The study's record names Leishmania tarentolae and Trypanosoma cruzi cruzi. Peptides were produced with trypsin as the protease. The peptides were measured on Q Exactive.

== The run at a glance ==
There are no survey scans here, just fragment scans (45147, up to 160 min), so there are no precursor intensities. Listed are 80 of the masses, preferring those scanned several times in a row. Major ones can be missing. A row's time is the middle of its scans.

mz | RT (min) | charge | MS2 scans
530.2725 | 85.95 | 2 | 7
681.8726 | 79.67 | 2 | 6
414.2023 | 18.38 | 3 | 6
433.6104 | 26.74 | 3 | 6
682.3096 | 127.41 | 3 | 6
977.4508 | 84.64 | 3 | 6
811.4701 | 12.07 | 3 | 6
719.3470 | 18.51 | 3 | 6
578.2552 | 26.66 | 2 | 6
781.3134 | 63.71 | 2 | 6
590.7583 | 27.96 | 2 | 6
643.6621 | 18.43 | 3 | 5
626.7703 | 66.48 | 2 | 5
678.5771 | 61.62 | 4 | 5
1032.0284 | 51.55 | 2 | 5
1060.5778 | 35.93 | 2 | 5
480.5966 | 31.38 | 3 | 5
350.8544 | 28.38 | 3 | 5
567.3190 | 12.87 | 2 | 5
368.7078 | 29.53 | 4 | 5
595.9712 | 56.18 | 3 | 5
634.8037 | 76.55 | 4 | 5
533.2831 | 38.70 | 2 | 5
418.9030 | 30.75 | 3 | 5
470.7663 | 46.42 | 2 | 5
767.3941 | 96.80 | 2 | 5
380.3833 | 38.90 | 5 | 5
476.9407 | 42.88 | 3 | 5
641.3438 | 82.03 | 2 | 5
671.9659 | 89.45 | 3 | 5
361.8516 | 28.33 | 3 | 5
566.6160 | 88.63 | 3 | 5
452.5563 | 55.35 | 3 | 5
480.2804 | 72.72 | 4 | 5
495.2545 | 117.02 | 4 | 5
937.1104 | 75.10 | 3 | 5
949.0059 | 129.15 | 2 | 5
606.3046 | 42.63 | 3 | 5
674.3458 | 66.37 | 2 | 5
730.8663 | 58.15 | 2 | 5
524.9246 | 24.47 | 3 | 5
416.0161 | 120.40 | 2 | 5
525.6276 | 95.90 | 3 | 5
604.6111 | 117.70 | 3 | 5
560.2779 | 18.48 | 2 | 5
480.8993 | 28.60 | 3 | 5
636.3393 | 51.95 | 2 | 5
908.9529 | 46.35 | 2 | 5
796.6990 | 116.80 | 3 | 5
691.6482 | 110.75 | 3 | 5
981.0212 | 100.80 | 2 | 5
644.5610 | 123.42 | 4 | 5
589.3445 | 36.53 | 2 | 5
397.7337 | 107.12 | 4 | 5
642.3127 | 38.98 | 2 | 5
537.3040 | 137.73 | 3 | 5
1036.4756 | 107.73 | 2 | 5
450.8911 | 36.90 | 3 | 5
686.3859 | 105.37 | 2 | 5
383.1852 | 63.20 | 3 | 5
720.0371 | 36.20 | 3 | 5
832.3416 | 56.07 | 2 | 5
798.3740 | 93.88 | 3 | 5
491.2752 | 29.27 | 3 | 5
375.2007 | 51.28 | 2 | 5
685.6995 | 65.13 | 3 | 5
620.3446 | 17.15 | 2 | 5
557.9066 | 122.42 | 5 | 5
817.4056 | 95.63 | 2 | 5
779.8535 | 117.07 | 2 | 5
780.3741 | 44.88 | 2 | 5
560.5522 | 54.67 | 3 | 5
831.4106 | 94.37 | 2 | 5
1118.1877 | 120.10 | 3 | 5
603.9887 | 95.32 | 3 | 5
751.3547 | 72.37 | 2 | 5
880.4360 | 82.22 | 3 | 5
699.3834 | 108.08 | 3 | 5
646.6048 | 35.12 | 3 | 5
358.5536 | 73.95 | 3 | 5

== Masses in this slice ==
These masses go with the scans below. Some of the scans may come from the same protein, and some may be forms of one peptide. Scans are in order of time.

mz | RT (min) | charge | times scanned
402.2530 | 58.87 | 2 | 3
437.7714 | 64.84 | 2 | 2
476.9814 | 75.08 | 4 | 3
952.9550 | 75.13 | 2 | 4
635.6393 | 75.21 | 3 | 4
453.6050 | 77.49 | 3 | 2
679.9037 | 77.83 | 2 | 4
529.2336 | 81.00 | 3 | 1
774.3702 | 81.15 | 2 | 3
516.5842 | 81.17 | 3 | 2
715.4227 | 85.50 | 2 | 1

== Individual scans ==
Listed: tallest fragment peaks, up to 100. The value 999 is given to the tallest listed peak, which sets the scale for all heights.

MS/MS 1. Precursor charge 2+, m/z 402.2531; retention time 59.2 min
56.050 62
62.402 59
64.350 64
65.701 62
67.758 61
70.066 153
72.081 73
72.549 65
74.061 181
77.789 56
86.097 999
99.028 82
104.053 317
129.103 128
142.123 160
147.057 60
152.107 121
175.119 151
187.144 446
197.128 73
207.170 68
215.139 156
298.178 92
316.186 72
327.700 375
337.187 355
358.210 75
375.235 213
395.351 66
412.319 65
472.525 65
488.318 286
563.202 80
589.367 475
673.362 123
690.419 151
Fragment ions: 175.119: y1+ +R; 375.235: y3+ +TV; 488.318: y4+ +L; 589.367: y5+ +T; 690.419: y6+ +T; 215.139: b2+ +LT; 316.186: b3+ +T; 358.210: y3-NH3+; 197.128: b2-H2O+; 298.178: b3-H2O+; 187.144: a2+; 72.081: imm V; 74.061: imm T; 86.097: imm L/I
Interpretation: LTTLTVR
Reliability: confident

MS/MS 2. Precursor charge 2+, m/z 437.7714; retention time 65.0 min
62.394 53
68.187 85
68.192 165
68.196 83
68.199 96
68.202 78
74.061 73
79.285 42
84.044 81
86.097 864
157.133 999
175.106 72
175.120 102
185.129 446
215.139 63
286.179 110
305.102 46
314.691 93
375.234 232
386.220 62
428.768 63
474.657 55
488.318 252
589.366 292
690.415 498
Compared with scan 1, this peptide measures about 71.04 Da heavier. Shared peaks include scan 1's y1+, y3+, y4+, y5+ and y6+. Moved by the same mass: that scan's b2+ to 286.179 (b3+ here).
Fragment ions: 175.120: y1+ +R; 375.234: y3+ +TV; 488.318: y4+ +L; 589.366: y5+ +T; 690.415: y6+ +T; 185.129: b2+ +AL; 286.179: b3+ +T; 157.133: a2+; 428.768: precursor-H2O++; 215.139: LT internal; 74.061: imm T; 86.097: imm L/I
Interpretation: ALTTLTVR
Reliability: confident

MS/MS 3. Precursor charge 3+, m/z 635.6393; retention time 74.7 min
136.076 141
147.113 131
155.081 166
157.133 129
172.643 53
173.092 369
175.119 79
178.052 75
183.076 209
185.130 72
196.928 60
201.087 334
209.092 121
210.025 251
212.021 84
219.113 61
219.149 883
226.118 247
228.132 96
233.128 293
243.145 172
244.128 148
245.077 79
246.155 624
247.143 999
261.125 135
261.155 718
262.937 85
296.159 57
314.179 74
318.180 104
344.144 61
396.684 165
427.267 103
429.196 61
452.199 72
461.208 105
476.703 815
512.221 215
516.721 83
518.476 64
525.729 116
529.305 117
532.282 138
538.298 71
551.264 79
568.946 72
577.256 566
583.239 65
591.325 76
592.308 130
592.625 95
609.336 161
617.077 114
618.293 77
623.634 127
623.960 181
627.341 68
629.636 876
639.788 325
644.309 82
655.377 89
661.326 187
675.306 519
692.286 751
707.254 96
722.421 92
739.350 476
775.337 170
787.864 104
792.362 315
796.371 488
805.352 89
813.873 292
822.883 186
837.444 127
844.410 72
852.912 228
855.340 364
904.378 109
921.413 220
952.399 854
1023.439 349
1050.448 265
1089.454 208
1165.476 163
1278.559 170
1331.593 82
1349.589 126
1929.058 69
Fragment ions: 147.113: y1+ +K; 261.155: y2+ +N; 532.282: y4+ +RD; 661.326: y5+ +E; 792.362: y6+ +M; 396.684: y6++; 921.413: y7+ +E; 461.208: y7++; 1050.448: y8+ +E; 525.729: y8++; 1165.476: y9+ +D; 583.239: y9++; 1278.559: y10+ +L; 639.788: y10++; 1349.589: y11+ +A; 675.306: y11++; 739.350: y12++ +K; 796.371: y13++ +N; 852.912: y14++ +L; 568.946: y14+++; 592.625: y15+++ +A; 201.087: b2+ +EA; 627.341: b6+; 314.179: b6++; 822.883: b14++; 243.145: y2-H2O+; 244.128: y2-NH3+; 644.309: y5-NH3+; 775.337: y6-NH3+; 904.378: y7-NH3+; 452.199: y7-H2O++; 516.721: y8-H2O++; 1331.593: y11-H2O+; 787.864: y13-NH3++; 844.410: y14-NH3++; 183.076: b2-H2O+; 296.159: b3-H2O+; 538.298: b5-H2O+; 609.336: b6-H2O+; 722.421: b7-H2O+; 837.444: b8-H2O+; 813.873: b14-H2O++; 173.092: a2+; 629.636: precursor-H2O+++; 157.133: AL-CO internal; 185.130: AL internal; 228.132: LN internal; 245.077: DE internal; 427.267: ALNK internal; 429.196: ALDE internal
Interpretation: EALNKALDEEMERDNK
Reliability: confident

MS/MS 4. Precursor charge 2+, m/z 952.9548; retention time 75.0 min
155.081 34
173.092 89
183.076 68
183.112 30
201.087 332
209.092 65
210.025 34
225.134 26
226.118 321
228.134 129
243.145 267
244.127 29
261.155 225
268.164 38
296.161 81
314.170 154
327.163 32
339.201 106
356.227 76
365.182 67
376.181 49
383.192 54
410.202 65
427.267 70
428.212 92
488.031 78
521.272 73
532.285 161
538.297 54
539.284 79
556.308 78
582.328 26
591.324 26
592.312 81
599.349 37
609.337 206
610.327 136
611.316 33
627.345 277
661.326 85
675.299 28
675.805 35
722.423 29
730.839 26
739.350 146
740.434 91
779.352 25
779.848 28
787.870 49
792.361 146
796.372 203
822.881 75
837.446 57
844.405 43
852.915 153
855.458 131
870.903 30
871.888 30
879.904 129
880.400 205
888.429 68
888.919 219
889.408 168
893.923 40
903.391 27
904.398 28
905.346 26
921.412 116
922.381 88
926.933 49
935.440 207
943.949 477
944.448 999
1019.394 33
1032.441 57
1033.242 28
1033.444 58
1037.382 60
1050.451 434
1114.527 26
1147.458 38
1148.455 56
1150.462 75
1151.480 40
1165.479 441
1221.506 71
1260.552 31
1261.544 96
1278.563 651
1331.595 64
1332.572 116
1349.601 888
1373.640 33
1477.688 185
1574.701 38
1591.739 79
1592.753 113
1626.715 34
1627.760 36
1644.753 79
Same neutral mass as scan 3, at another charge and at about the same time. The peaks in common include scan 3's y8+, y9+, y10+, y11+, y11++, y12++, y13++ and y14++.
Fragment ions: 261.155: y2+ +NK; 376.181: y3+ +D; 532.285: y4+ +R; 661.326: y5+ +E; 792.361: y6+ +M; 921.412: y7+ +E; 1050.451: y8+ +E; 1165.479: y9+ +D; 1278.563: y10+ +L; 1349.601: y11+ +A; 675.299: y11++; 1477.688: y12+ +K; 739.350: y12++; 1591.739: y13+ +N; 796.372: y13++; 852.915: y14++ +L; 888.429: y15++ +A; 201.087: b2+ +EA; 314.170: b3+ +L; 428.212: b4+ +N; 556.308: b5+ +K; 627.345: b6+ +A; 740.434: b7+ +L; 855.458: b8+ +D; 1644.753: b14+; 822.881: b14++; 879.904: b15++ +N; 243.145: y2-H2O+; 244.127: y2-NH3+; 903.391: y7-H2O+; 1032.441: y8-H2O+; 1147.458: y9-H2O+; 1148.455: y9-NH3+; 1260.552: y10-H2O+; 1261.544: y10-NH3+; 1331.595: y11-H2O+; 1332.572: y11-NH3+; 730.839: y12-NH3++; 1574.701: y13-NH3+; 844.405: y14-NH3++; 183.076: b2-H2O+; 296.161: b3-H2O+; 410.202: b4-H2O+; 538.297: b5-H2O+; 539.284: b5-NH3+; 609.337: b6-H2O+; 722.423: b7-H2O+; 837.446: b8-H2O+; 870.903: b15-H2O++; 173.092: a2+; 599.349: a6+; 943.949: precursor-H2O++; 944.448: precursor-NH3++; 228.134: LN internal; 356.227: LNK internal; 427.267: ALNK internal; 675.805: y11++ 13C; 880.400: b15++ 13C; 904.398: y7-H2O+ 13C; 1033.444: y8-H2O+ 13C; 1592.753: y13+ 13C
Interpretation: EALNKALDEEMERDNK
Reliability: confident

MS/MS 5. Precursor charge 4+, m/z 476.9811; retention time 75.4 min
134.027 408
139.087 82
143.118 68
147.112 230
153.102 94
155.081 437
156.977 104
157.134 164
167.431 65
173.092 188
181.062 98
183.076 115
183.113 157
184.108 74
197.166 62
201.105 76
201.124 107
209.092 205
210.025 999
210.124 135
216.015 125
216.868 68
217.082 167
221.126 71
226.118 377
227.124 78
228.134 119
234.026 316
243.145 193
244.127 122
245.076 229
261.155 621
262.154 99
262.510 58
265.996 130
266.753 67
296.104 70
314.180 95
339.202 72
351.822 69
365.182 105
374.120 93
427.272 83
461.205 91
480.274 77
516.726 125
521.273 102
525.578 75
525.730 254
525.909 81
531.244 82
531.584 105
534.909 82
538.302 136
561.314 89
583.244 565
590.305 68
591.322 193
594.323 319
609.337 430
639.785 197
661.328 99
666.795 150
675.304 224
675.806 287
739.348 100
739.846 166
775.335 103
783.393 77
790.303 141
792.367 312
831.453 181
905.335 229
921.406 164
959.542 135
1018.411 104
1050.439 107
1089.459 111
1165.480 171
Same neutral mass as scan 4, in a different charge state and at about the same time. Recurring here: scan 4's y2+, y5+, y6+, y7+, y8+, y9+, y11++ and y12++.
Fragment ions: 147.112: y1+ +K; 261.155: y2+ +N; 661.328: y5+ +ERD; 792.367: y6+ +M; 921.406: y7+ +E; 461.205: y7++; 1050.439: y8+ +E; 525.730: y8++; 1165.480: y9+ +D; 583.244: y9++; 639.785: y10++ +L; 675.304: y11++ +A; 739.348: y12++ +K; 531.244: y13+++ +N; 314.180: b6++; 243.145: y2-H2O+; 244.127: y2-NH3+; 775.335: y6-NH3+; 516.726: y8-H2O++; 666.795: y11-NH3++; 183.076: b2-H2O+; 538.302: b5-H2O+; 609.337: b6-H2O+; 173.092: a2+; 374.120: DEE internal; 675.806: y11++ 13C; 739.846: y12++ 13C
Interpretation: EALNKALDEEMERDNK
Reliability: confident

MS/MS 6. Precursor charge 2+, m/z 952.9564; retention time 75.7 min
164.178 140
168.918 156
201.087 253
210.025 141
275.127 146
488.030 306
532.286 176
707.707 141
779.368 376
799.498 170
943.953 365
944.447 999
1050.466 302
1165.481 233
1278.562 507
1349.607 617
The same neutral mass as scan 3, in a different charge state. Recurring here: scan 3's b2+, y4+, y8+, y9+, y10+ and y11+.
Fragment ions: 532.286: y4+; 1050.466: y8+; 1165.481: y9+ +D; 1278.562: y10+ +L; 1349.607: y11+ +A; 201.087: b2+ +EA; 943.953: precursor-H2O++; 944.447: precursor-NH3++
Interpretation: EALNKALDEEMERDNK
Reliability: fairly confident

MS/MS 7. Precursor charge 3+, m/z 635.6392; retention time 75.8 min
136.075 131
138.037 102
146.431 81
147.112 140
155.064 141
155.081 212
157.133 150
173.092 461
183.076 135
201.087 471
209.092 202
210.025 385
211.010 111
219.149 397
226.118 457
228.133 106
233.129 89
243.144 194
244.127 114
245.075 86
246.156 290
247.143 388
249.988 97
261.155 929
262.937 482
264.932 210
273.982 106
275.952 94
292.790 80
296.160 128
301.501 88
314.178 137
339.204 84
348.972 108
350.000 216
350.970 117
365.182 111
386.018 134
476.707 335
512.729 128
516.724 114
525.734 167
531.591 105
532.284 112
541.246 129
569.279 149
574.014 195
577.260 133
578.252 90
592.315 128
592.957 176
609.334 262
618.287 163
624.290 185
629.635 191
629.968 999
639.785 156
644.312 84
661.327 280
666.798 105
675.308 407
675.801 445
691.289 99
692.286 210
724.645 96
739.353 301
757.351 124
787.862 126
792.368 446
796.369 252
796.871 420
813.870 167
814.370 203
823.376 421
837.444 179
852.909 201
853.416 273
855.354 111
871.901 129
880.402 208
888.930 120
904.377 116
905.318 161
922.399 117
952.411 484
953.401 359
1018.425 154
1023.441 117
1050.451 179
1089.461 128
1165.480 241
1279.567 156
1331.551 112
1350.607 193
Same precursor as scan 3. Recurring here: scan 3's y8+, y8++, y9+, y10++, y11++, y12++, y13++ and y14++.
Fragment ions: 147.112: y1+ +K; 261.155: y2+ +N; 532.284: y4+ +RD; 661.327: y5+ +E; 792.368: y6+ +M; 1050.451: y8+ +EE; 525.734: y8++; 1165.480: y9+ +D; 639.785: y10++ +L; 675.308: y11++ +A; 739.353: y12++ +K; 796.369: y13++ +N; 852.909: y14++ +L; 201.087: b2+ +EA; 314.178: b6++; 243.144: y2-H2O+; 244.127: y2-NH3+; 904.377: y7-NH3+; 516.724: y8-H2O++; 666.798: y11-NH3++; 787.862: y13-NH3++; 183.076: b2-H2O+; 296.160: b3-H2O+; 609.334: b6-H2O+; 837.444: b8-H2O+; 813.870: b14-H2O++; 814.370: b14-NH3++; 173.092: a2+; 629.635: precursor-H2O+++; 629.968: precursor-NH3+++; 796.871: y13++ 13C; 853.416: y14++ 13C
Interpretation: EALNKALDEEMERDNK
Reliability: confident

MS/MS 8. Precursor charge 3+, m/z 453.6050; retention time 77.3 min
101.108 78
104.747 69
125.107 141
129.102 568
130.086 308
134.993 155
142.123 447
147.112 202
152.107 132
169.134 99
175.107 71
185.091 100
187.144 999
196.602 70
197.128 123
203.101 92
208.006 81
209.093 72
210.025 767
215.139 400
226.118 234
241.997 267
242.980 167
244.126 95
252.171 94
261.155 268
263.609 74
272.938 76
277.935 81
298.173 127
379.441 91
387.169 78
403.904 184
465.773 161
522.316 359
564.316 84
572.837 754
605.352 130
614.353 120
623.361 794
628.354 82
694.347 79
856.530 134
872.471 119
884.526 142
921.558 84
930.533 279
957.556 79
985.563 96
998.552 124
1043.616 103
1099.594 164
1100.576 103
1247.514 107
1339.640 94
Against scan 1, the neutral mass is about 555.30 Da heavier. Recurring here: scan 1's b2+. Shifted by that mass: that scan's y3+ to 930.533 (y8+ here), y4+ to 1043.616 (y9+ here).
Fragment ions: 147.112: y1+ +K; 261.155: y2+ +N; 930.533: y8+; 465.773: y8++; 1043.616: y9+ +L; 522.316: y9++; 572.837: y10++ +T; 623.361: y11++ +T; 215.139: b2+ +LT; 985.563: b9+; 129.102: y1-H2O+; 130.086: y1-NH3+; 244.126: y2-NH3+; 614.353: y11-H2O++; 197.128: b2-H2O+; 298.173: b3-H2O+; 187.144: a2+; 175.107: TT-CO internal; 185.091: TT-H2O internal; 203.101: TT internal; 101.108: imm K
Interpretation: LTTLTVREALNK
Reliability: confident

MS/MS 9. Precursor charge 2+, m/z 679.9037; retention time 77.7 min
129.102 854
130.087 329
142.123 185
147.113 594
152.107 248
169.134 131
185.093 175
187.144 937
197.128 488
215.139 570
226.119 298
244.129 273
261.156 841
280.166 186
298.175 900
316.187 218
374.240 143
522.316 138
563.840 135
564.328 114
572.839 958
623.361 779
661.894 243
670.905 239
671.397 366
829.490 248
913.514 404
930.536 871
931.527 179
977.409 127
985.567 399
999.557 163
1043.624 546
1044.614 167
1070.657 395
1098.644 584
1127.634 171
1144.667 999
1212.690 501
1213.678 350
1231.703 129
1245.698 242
The same neutral mass as scan 8, at another charge and at about the same time. Recurring here: that scan's b9+, y1+, y2+, y8+, y9+, y9++, y10++ and y11++.
Fragment ions: 147.113: y1+ +K; 261.156: y2+ +N; 374.240: y3+ +L; 829.490: y7+; 930.536: y8+ +T; 1043.624: y9+ +L; 522.316: y9++; 1144.667: y10+ +T; 572.839: y10++; 623.361: y11++ +T; 215.139: b2+ +LT; 316.187: b3+ +T; 985.567: b9+; 1098.644: b10+ +L; 1212.690: b11+ +N; 129.102: y1-H2O+; 130.087: y1-NH3+; 244.129: y2-NH3+; 913.514: y8-NH3+; 1127.634: y10-NH3+; 563.840: y10-H2O++; 564.328: y10-NH3++; 197.128: b2-H2O+; 298.175: b3-H2O+; 187.144: a2+; 1070.657: a10+; 670.905: precursor-H2O++; 671.397: precursor-NH3++
Interpretation: LTTLTVREALNK
Reliability: confident

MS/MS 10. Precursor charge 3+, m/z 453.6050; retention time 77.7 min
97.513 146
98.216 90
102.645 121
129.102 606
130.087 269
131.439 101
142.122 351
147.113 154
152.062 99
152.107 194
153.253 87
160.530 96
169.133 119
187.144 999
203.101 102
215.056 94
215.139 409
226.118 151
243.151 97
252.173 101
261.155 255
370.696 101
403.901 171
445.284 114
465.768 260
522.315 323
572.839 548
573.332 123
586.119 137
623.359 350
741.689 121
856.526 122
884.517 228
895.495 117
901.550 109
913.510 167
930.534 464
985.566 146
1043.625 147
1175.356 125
Same precursor as scan 8 and at about the same time. Recurring here: that scan's y1+, y2+, y8+, y8++, y9+, y9++, y10++ and y11++.
Fragment ions: 147.113: y1+ +K; 261.155: y2+ +N; 445.284: y4+ +AL; 930.534: y8+; 465.768: y8++; 1043.625: y9+ +L; 522.315: y9++; 572.839: y10++ +T; 623.359: y11++ +T; 215.139: b2+ +LT; 985.566: b9+; 129.102: y1-H2O+; 130.087: y1-NH3+; 913.510: y8-NH3+; 187.144: a2+; 203.101: TT internal
Interpretation: LTTLTVREALNK
Reliability: confident

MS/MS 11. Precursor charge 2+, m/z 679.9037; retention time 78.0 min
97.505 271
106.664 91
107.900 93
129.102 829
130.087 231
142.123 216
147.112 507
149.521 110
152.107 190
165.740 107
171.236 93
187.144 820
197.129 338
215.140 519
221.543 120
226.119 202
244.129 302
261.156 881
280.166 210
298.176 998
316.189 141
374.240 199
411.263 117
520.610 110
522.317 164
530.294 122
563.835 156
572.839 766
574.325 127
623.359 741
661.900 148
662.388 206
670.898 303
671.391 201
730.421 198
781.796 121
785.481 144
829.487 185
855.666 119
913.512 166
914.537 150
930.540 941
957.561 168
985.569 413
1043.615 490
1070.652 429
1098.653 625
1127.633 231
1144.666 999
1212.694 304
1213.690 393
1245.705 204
The same precursor as scan 9 and at about the same time. Recurring here: scan 9's y3+, y7+, y8+, y9+, y9++, y10+, y10++ and y11++.
Fragment ions: 147.112: y1+ +K; 261.156: y2+ +N; 374.240: y3+ +L; 574.325: y5+ +EA; 730.421: y6+ +R; 829.487: y7+ +V; 930.540: y8+ +T; 1043.615: y9+ +L; 522.317: y9++; 1144.666: y10+ +T; 572.839: y10++; 1245.705: y11+ +T; 623.359: y11++; 215.140: b2+ +LT; 316.189: b3+ +T; 785.481: b7+; 914.537: b8+ +E; 985.569: b9+ +A; 1098.653: b10+ +L; 1212.694: b11+ +N; 129.102: y1-H2O+; 130.087: y1-NH3+; 244.129: y2-NH3+; 913.512: y8-NH3+; 1127.633: y10-NH3+; 563.835: y10-H2O++; 197.129: b2-H2O+; 298.176: b3-H2O+; 411.263: b4-H2O+; 187.144: a2+; 1070.652: a10+; 670.898: precursor-H2O++; 671.391: precursor-NH3++; 1213.690: b11+ 13C
Interpretation: LTTLTVREALNK
Reliability: confident

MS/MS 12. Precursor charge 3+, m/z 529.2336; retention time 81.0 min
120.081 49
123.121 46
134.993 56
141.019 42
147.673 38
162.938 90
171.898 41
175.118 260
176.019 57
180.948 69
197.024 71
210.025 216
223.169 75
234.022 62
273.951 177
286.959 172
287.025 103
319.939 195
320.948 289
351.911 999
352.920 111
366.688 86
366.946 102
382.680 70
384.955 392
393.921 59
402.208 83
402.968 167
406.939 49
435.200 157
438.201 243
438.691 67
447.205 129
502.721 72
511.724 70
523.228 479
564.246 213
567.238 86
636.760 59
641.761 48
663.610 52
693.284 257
Fragment ions: 175.118: y1+ +R; 435.200: y3+ +ME; 564.246: y4+ +E; 693.284: y5+ +E; 636.760: y10++; 447.205: b8++; 511.724: b9++ +E; 641.761: b11++ +EM; 438.201: b8-H2O++; 438.691: b8-NH3++; 502.721: b9-H2O++; 567.238: b10-H2O++; 523.228: precursor-H2O+++
Interpretation: EALNKALDEEMER + a calcium ion in place of two protons (+37.947 Da) (site open)
Reliability: fairly confident

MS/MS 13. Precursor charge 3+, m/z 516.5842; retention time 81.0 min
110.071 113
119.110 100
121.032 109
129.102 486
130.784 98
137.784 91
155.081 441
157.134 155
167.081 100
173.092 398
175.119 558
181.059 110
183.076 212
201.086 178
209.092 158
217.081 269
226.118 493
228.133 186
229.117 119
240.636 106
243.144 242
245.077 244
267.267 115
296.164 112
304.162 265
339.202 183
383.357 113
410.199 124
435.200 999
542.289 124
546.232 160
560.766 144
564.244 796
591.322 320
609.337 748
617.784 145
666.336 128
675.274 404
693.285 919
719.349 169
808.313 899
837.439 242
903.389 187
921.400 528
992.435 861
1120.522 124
Against scan 12, this peptide measures about 37.95 Da lighter. The peaks in common include that scan's y1+, y3+, y4+ and y5+. Shifted by that mass, divided by the ion's charge: that scan's y10++ to 617.784.
Fragment ions: 175.119: y1+ +R; 304.162: y2+ +E; 435.200: y3+ +M; 564.244: y4+ +E; 693.285: y5+ +E; 808.313: y6+ +D; 921.400: y7+ +L; 992.435: y8+ +A; 1120.522: y9+ +K; 560.766: y9++; 617.784: y10++ +N; 201.086: b2+ +EA; 546.232: y4-H2O+; 675.274: y5-H2O+; 903.389: y7-H2O+; 183.076: b2-H2O+; 296.164: b3-H2O+; 410.199: b4-H2O+; 609.337: b6-H2O+; 837.439: b8-H2O+; 173.092: a2+; 217.081: DE-CO internal; 228.133: LN internal; 229.117: LD internal; 243.144: NK internal; 245.077: DE internal
Interpretation: EALNKALDEEMER
Reliability: confident

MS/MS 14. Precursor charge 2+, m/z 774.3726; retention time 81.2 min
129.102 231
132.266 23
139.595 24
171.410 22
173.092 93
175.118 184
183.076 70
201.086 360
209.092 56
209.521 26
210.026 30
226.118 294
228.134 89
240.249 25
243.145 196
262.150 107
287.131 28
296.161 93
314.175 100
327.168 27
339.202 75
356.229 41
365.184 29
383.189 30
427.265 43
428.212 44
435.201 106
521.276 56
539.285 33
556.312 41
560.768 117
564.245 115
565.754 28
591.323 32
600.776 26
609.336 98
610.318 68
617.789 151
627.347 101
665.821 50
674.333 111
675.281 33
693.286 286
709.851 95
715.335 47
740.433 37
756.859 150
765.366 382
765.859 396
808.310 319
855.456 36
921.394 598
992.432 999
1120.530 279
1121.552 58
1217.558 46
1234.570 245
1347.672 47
The same neutral mass as scan 13, in a different charge state and at about the same time. Recurring here: that scan's y4+, y5+, y6+, y7+, y8+, y9+, y9++ and y10++.
Fragment ions: 175.118: y1+ +R; 435.201: y3+ +ME; 564.245: y4+ +E; 693.286: y5+ +E; 808.310: y6+ +D; 921.394: y7+ +L; 992.432: y8+ +A; 1120.530: y9+ +K; 560.768: y9++; 1234.570: y10+ +N; 617.789: y10++; 1347.672: y11+ +L; 674.333: y11++; 709.851: y12++ +A; 201.086: b2+ +EA; 314.175: b3+ +L; 428.212: b4+ +N; 556.312: b5+ +K; 627.347: b6+ +A; 740.433: b7+ +L; 855.456: b8+ +D; 287.131: y2-NH3+; 675.281: y5-H2O+; 1217.558: y10-NH3+; 665.821: y11-NH3++; 183.076: b2-H2O+; 296.161: b3-H2O+; 539.285: b5-NH3+; 609.336: b6-H2O+; 610.318: b6-NH3+; 173.092: a2+; 765.366: precursor-H2O++; 765.859: precursor-NH3++; 228.134: LN internal; 243.145: NK internal; 356.229: LNK internal; 427.265: ALNK internal
Interpretation: EALNKALDEEMER
Reliability: confident

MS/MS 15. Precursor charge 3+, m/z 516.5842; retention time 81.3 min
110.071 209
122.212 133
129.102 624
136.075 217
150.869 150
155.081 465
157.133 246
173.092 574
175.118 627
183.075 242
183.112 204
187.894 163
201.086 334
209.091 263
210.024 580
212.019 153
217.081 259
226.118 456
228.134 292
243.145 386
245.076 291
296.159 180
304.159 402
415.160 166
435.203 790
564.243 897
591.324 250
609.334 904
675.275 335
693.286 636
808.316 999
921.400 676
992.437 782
Same precursor as scan 13 and at about the same time. The peaks in common include scan 13's y1+, y2+, y3+, y4+, y5+, y6+, y7+ and y8+.
Fragment ions: 175.118: y1+ +R; 304.159: y2+ +E; 435.203: y3+ +M; 564.243: y4+ +E; 693.286: y5+ +E; 808.316: y6+ +D; 921.400: y7+ +L; 992.437: y8+ +A; 201.086: b2+ +EA; 675.275: y5-H2O+; 183.075: b2-H2O+; 296.159: b3-H2O+; 609.334: b6-H2O+; 173.092: a2+; 217.081: DE-CO internal; 228.134: LN internal; 243.145: NK internal; 245.076: DE internal
Interpretation: EALNKALDEEMER
Reliability: confident

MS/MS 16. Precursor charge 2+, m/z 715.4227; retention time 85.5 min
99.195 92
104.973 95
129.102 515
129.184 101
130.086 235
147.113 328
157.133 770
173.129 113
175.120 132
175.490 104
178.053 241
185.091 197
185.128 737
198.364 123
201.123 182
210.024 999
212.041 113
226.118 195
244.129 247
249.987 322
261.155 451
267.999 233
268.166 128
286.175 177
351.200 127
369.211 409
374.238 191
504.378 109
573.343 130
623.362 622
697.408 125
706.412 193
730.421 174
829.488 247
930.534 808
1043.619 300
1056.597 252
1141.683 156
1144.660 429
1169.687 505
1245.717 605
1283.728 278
Against scan 8, this peptide measures about 71.04 Da heavier. Recurring here: that scan's y1+, y2+, y8+, y9+ and y11++. Shifted by that mass: scan 8's b2+ to 286.175 (b3+ here), b9+ to 1056.597 (b10+ here).
Fragment ions: 147.113: y1+ +K; 261.155: y2+ +N; 374.238: y3+ +L; 730.421: y6+ +REA; 829.488: y7+ +V; 930.534: y8+ +T; 1043.619: y9+ +L; 1144.660: y10+ +T; 1245.717: y11+ +T; 623.362: y11++; 185.128: b2+ +AL; 286.175: b3+ +T; 1056.597: b10+; 1169.687: b11+ +L; 1283.728: b12+ +N; 129.102: y1-H2O+; 130.086: y1-NH3+; 244.129: y2-NH3+; 268.166: b3-H2O+; 369.211: b4-H2O+; 157.133: a2+; 706.412: precursor-H2O++; 173.129: TV-CO internal; 201.123: TV internal
Interpretation: ALTTLTVREALNK
Reliability: confident

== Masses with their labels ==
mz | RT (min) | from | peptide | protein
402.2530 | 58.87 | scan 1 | LTTLTVR | Pyruvate dehydrogenase E1 component subunit beta (A0A2V2XA32)
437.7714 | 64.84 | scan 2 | ALTTLTVR | Pyruvate dehydrogenase E1 component subunit beta (A0A2V2XA32)
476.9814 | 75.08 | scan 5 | EALNKALDEEMERDNK | Pyruvate dehydrogenase E1 component subunit beta (A0A2V2XA32)
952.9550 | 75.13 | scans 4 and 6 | EALNKALDEEMERDNK | Pyruvate dehydrogenase E1 component subunit beta (A0A2V2XA32)
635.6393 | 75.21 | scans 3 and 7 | EALNKALDEEMERDNK | Pyruvate dehydrogenase E1 component subunit beta (A0A2V2XA32)
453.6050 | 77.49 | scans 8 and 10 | LTTLTVREALNK | Pyruvate dehydrogenase E1 component subunit beta (A0A2V2XA32)
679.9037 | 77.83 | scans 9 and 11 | LTTLTVREALNK | Pyruvate dehydrogenase E1 component subunit beta (A0A2V2XA32)
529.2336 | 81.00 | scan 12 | EALNKALDEEMER plus a calcium ion in place of two protons (+37.947 Da), site not determined | Pyruvate dehydrogenase E1 component subunit beta (A0A2V2XA32)
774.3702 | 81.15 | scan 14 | EALNKALDEEMER | Pyruvate dehydrogenase E1 component subunit beta (A0A2V2XA32)
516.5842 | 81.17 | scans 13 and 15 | EALNKALDEEMER | Pyruvate dehydrogenase E1 component subunit beta (A0A2V2XA32)
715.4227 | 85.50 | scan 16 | ALTTLTVREALNK | Pyruvate dehydrogenase E1 component subunit beta (A0A2V2XA32)

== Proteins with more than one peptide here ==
- Scans 1, 2, 3, 4, 5, 6, 7, 8, 9, 10, 11, 12, 13, 14, 15 and 16: 6 peptides of Pyruvate dehydrogenase E1 component subunit beta (C3747_20g79, A0A2V2XA32, Trypanosoma cruzi). These scans cover residues 18-41 of its 347 residues.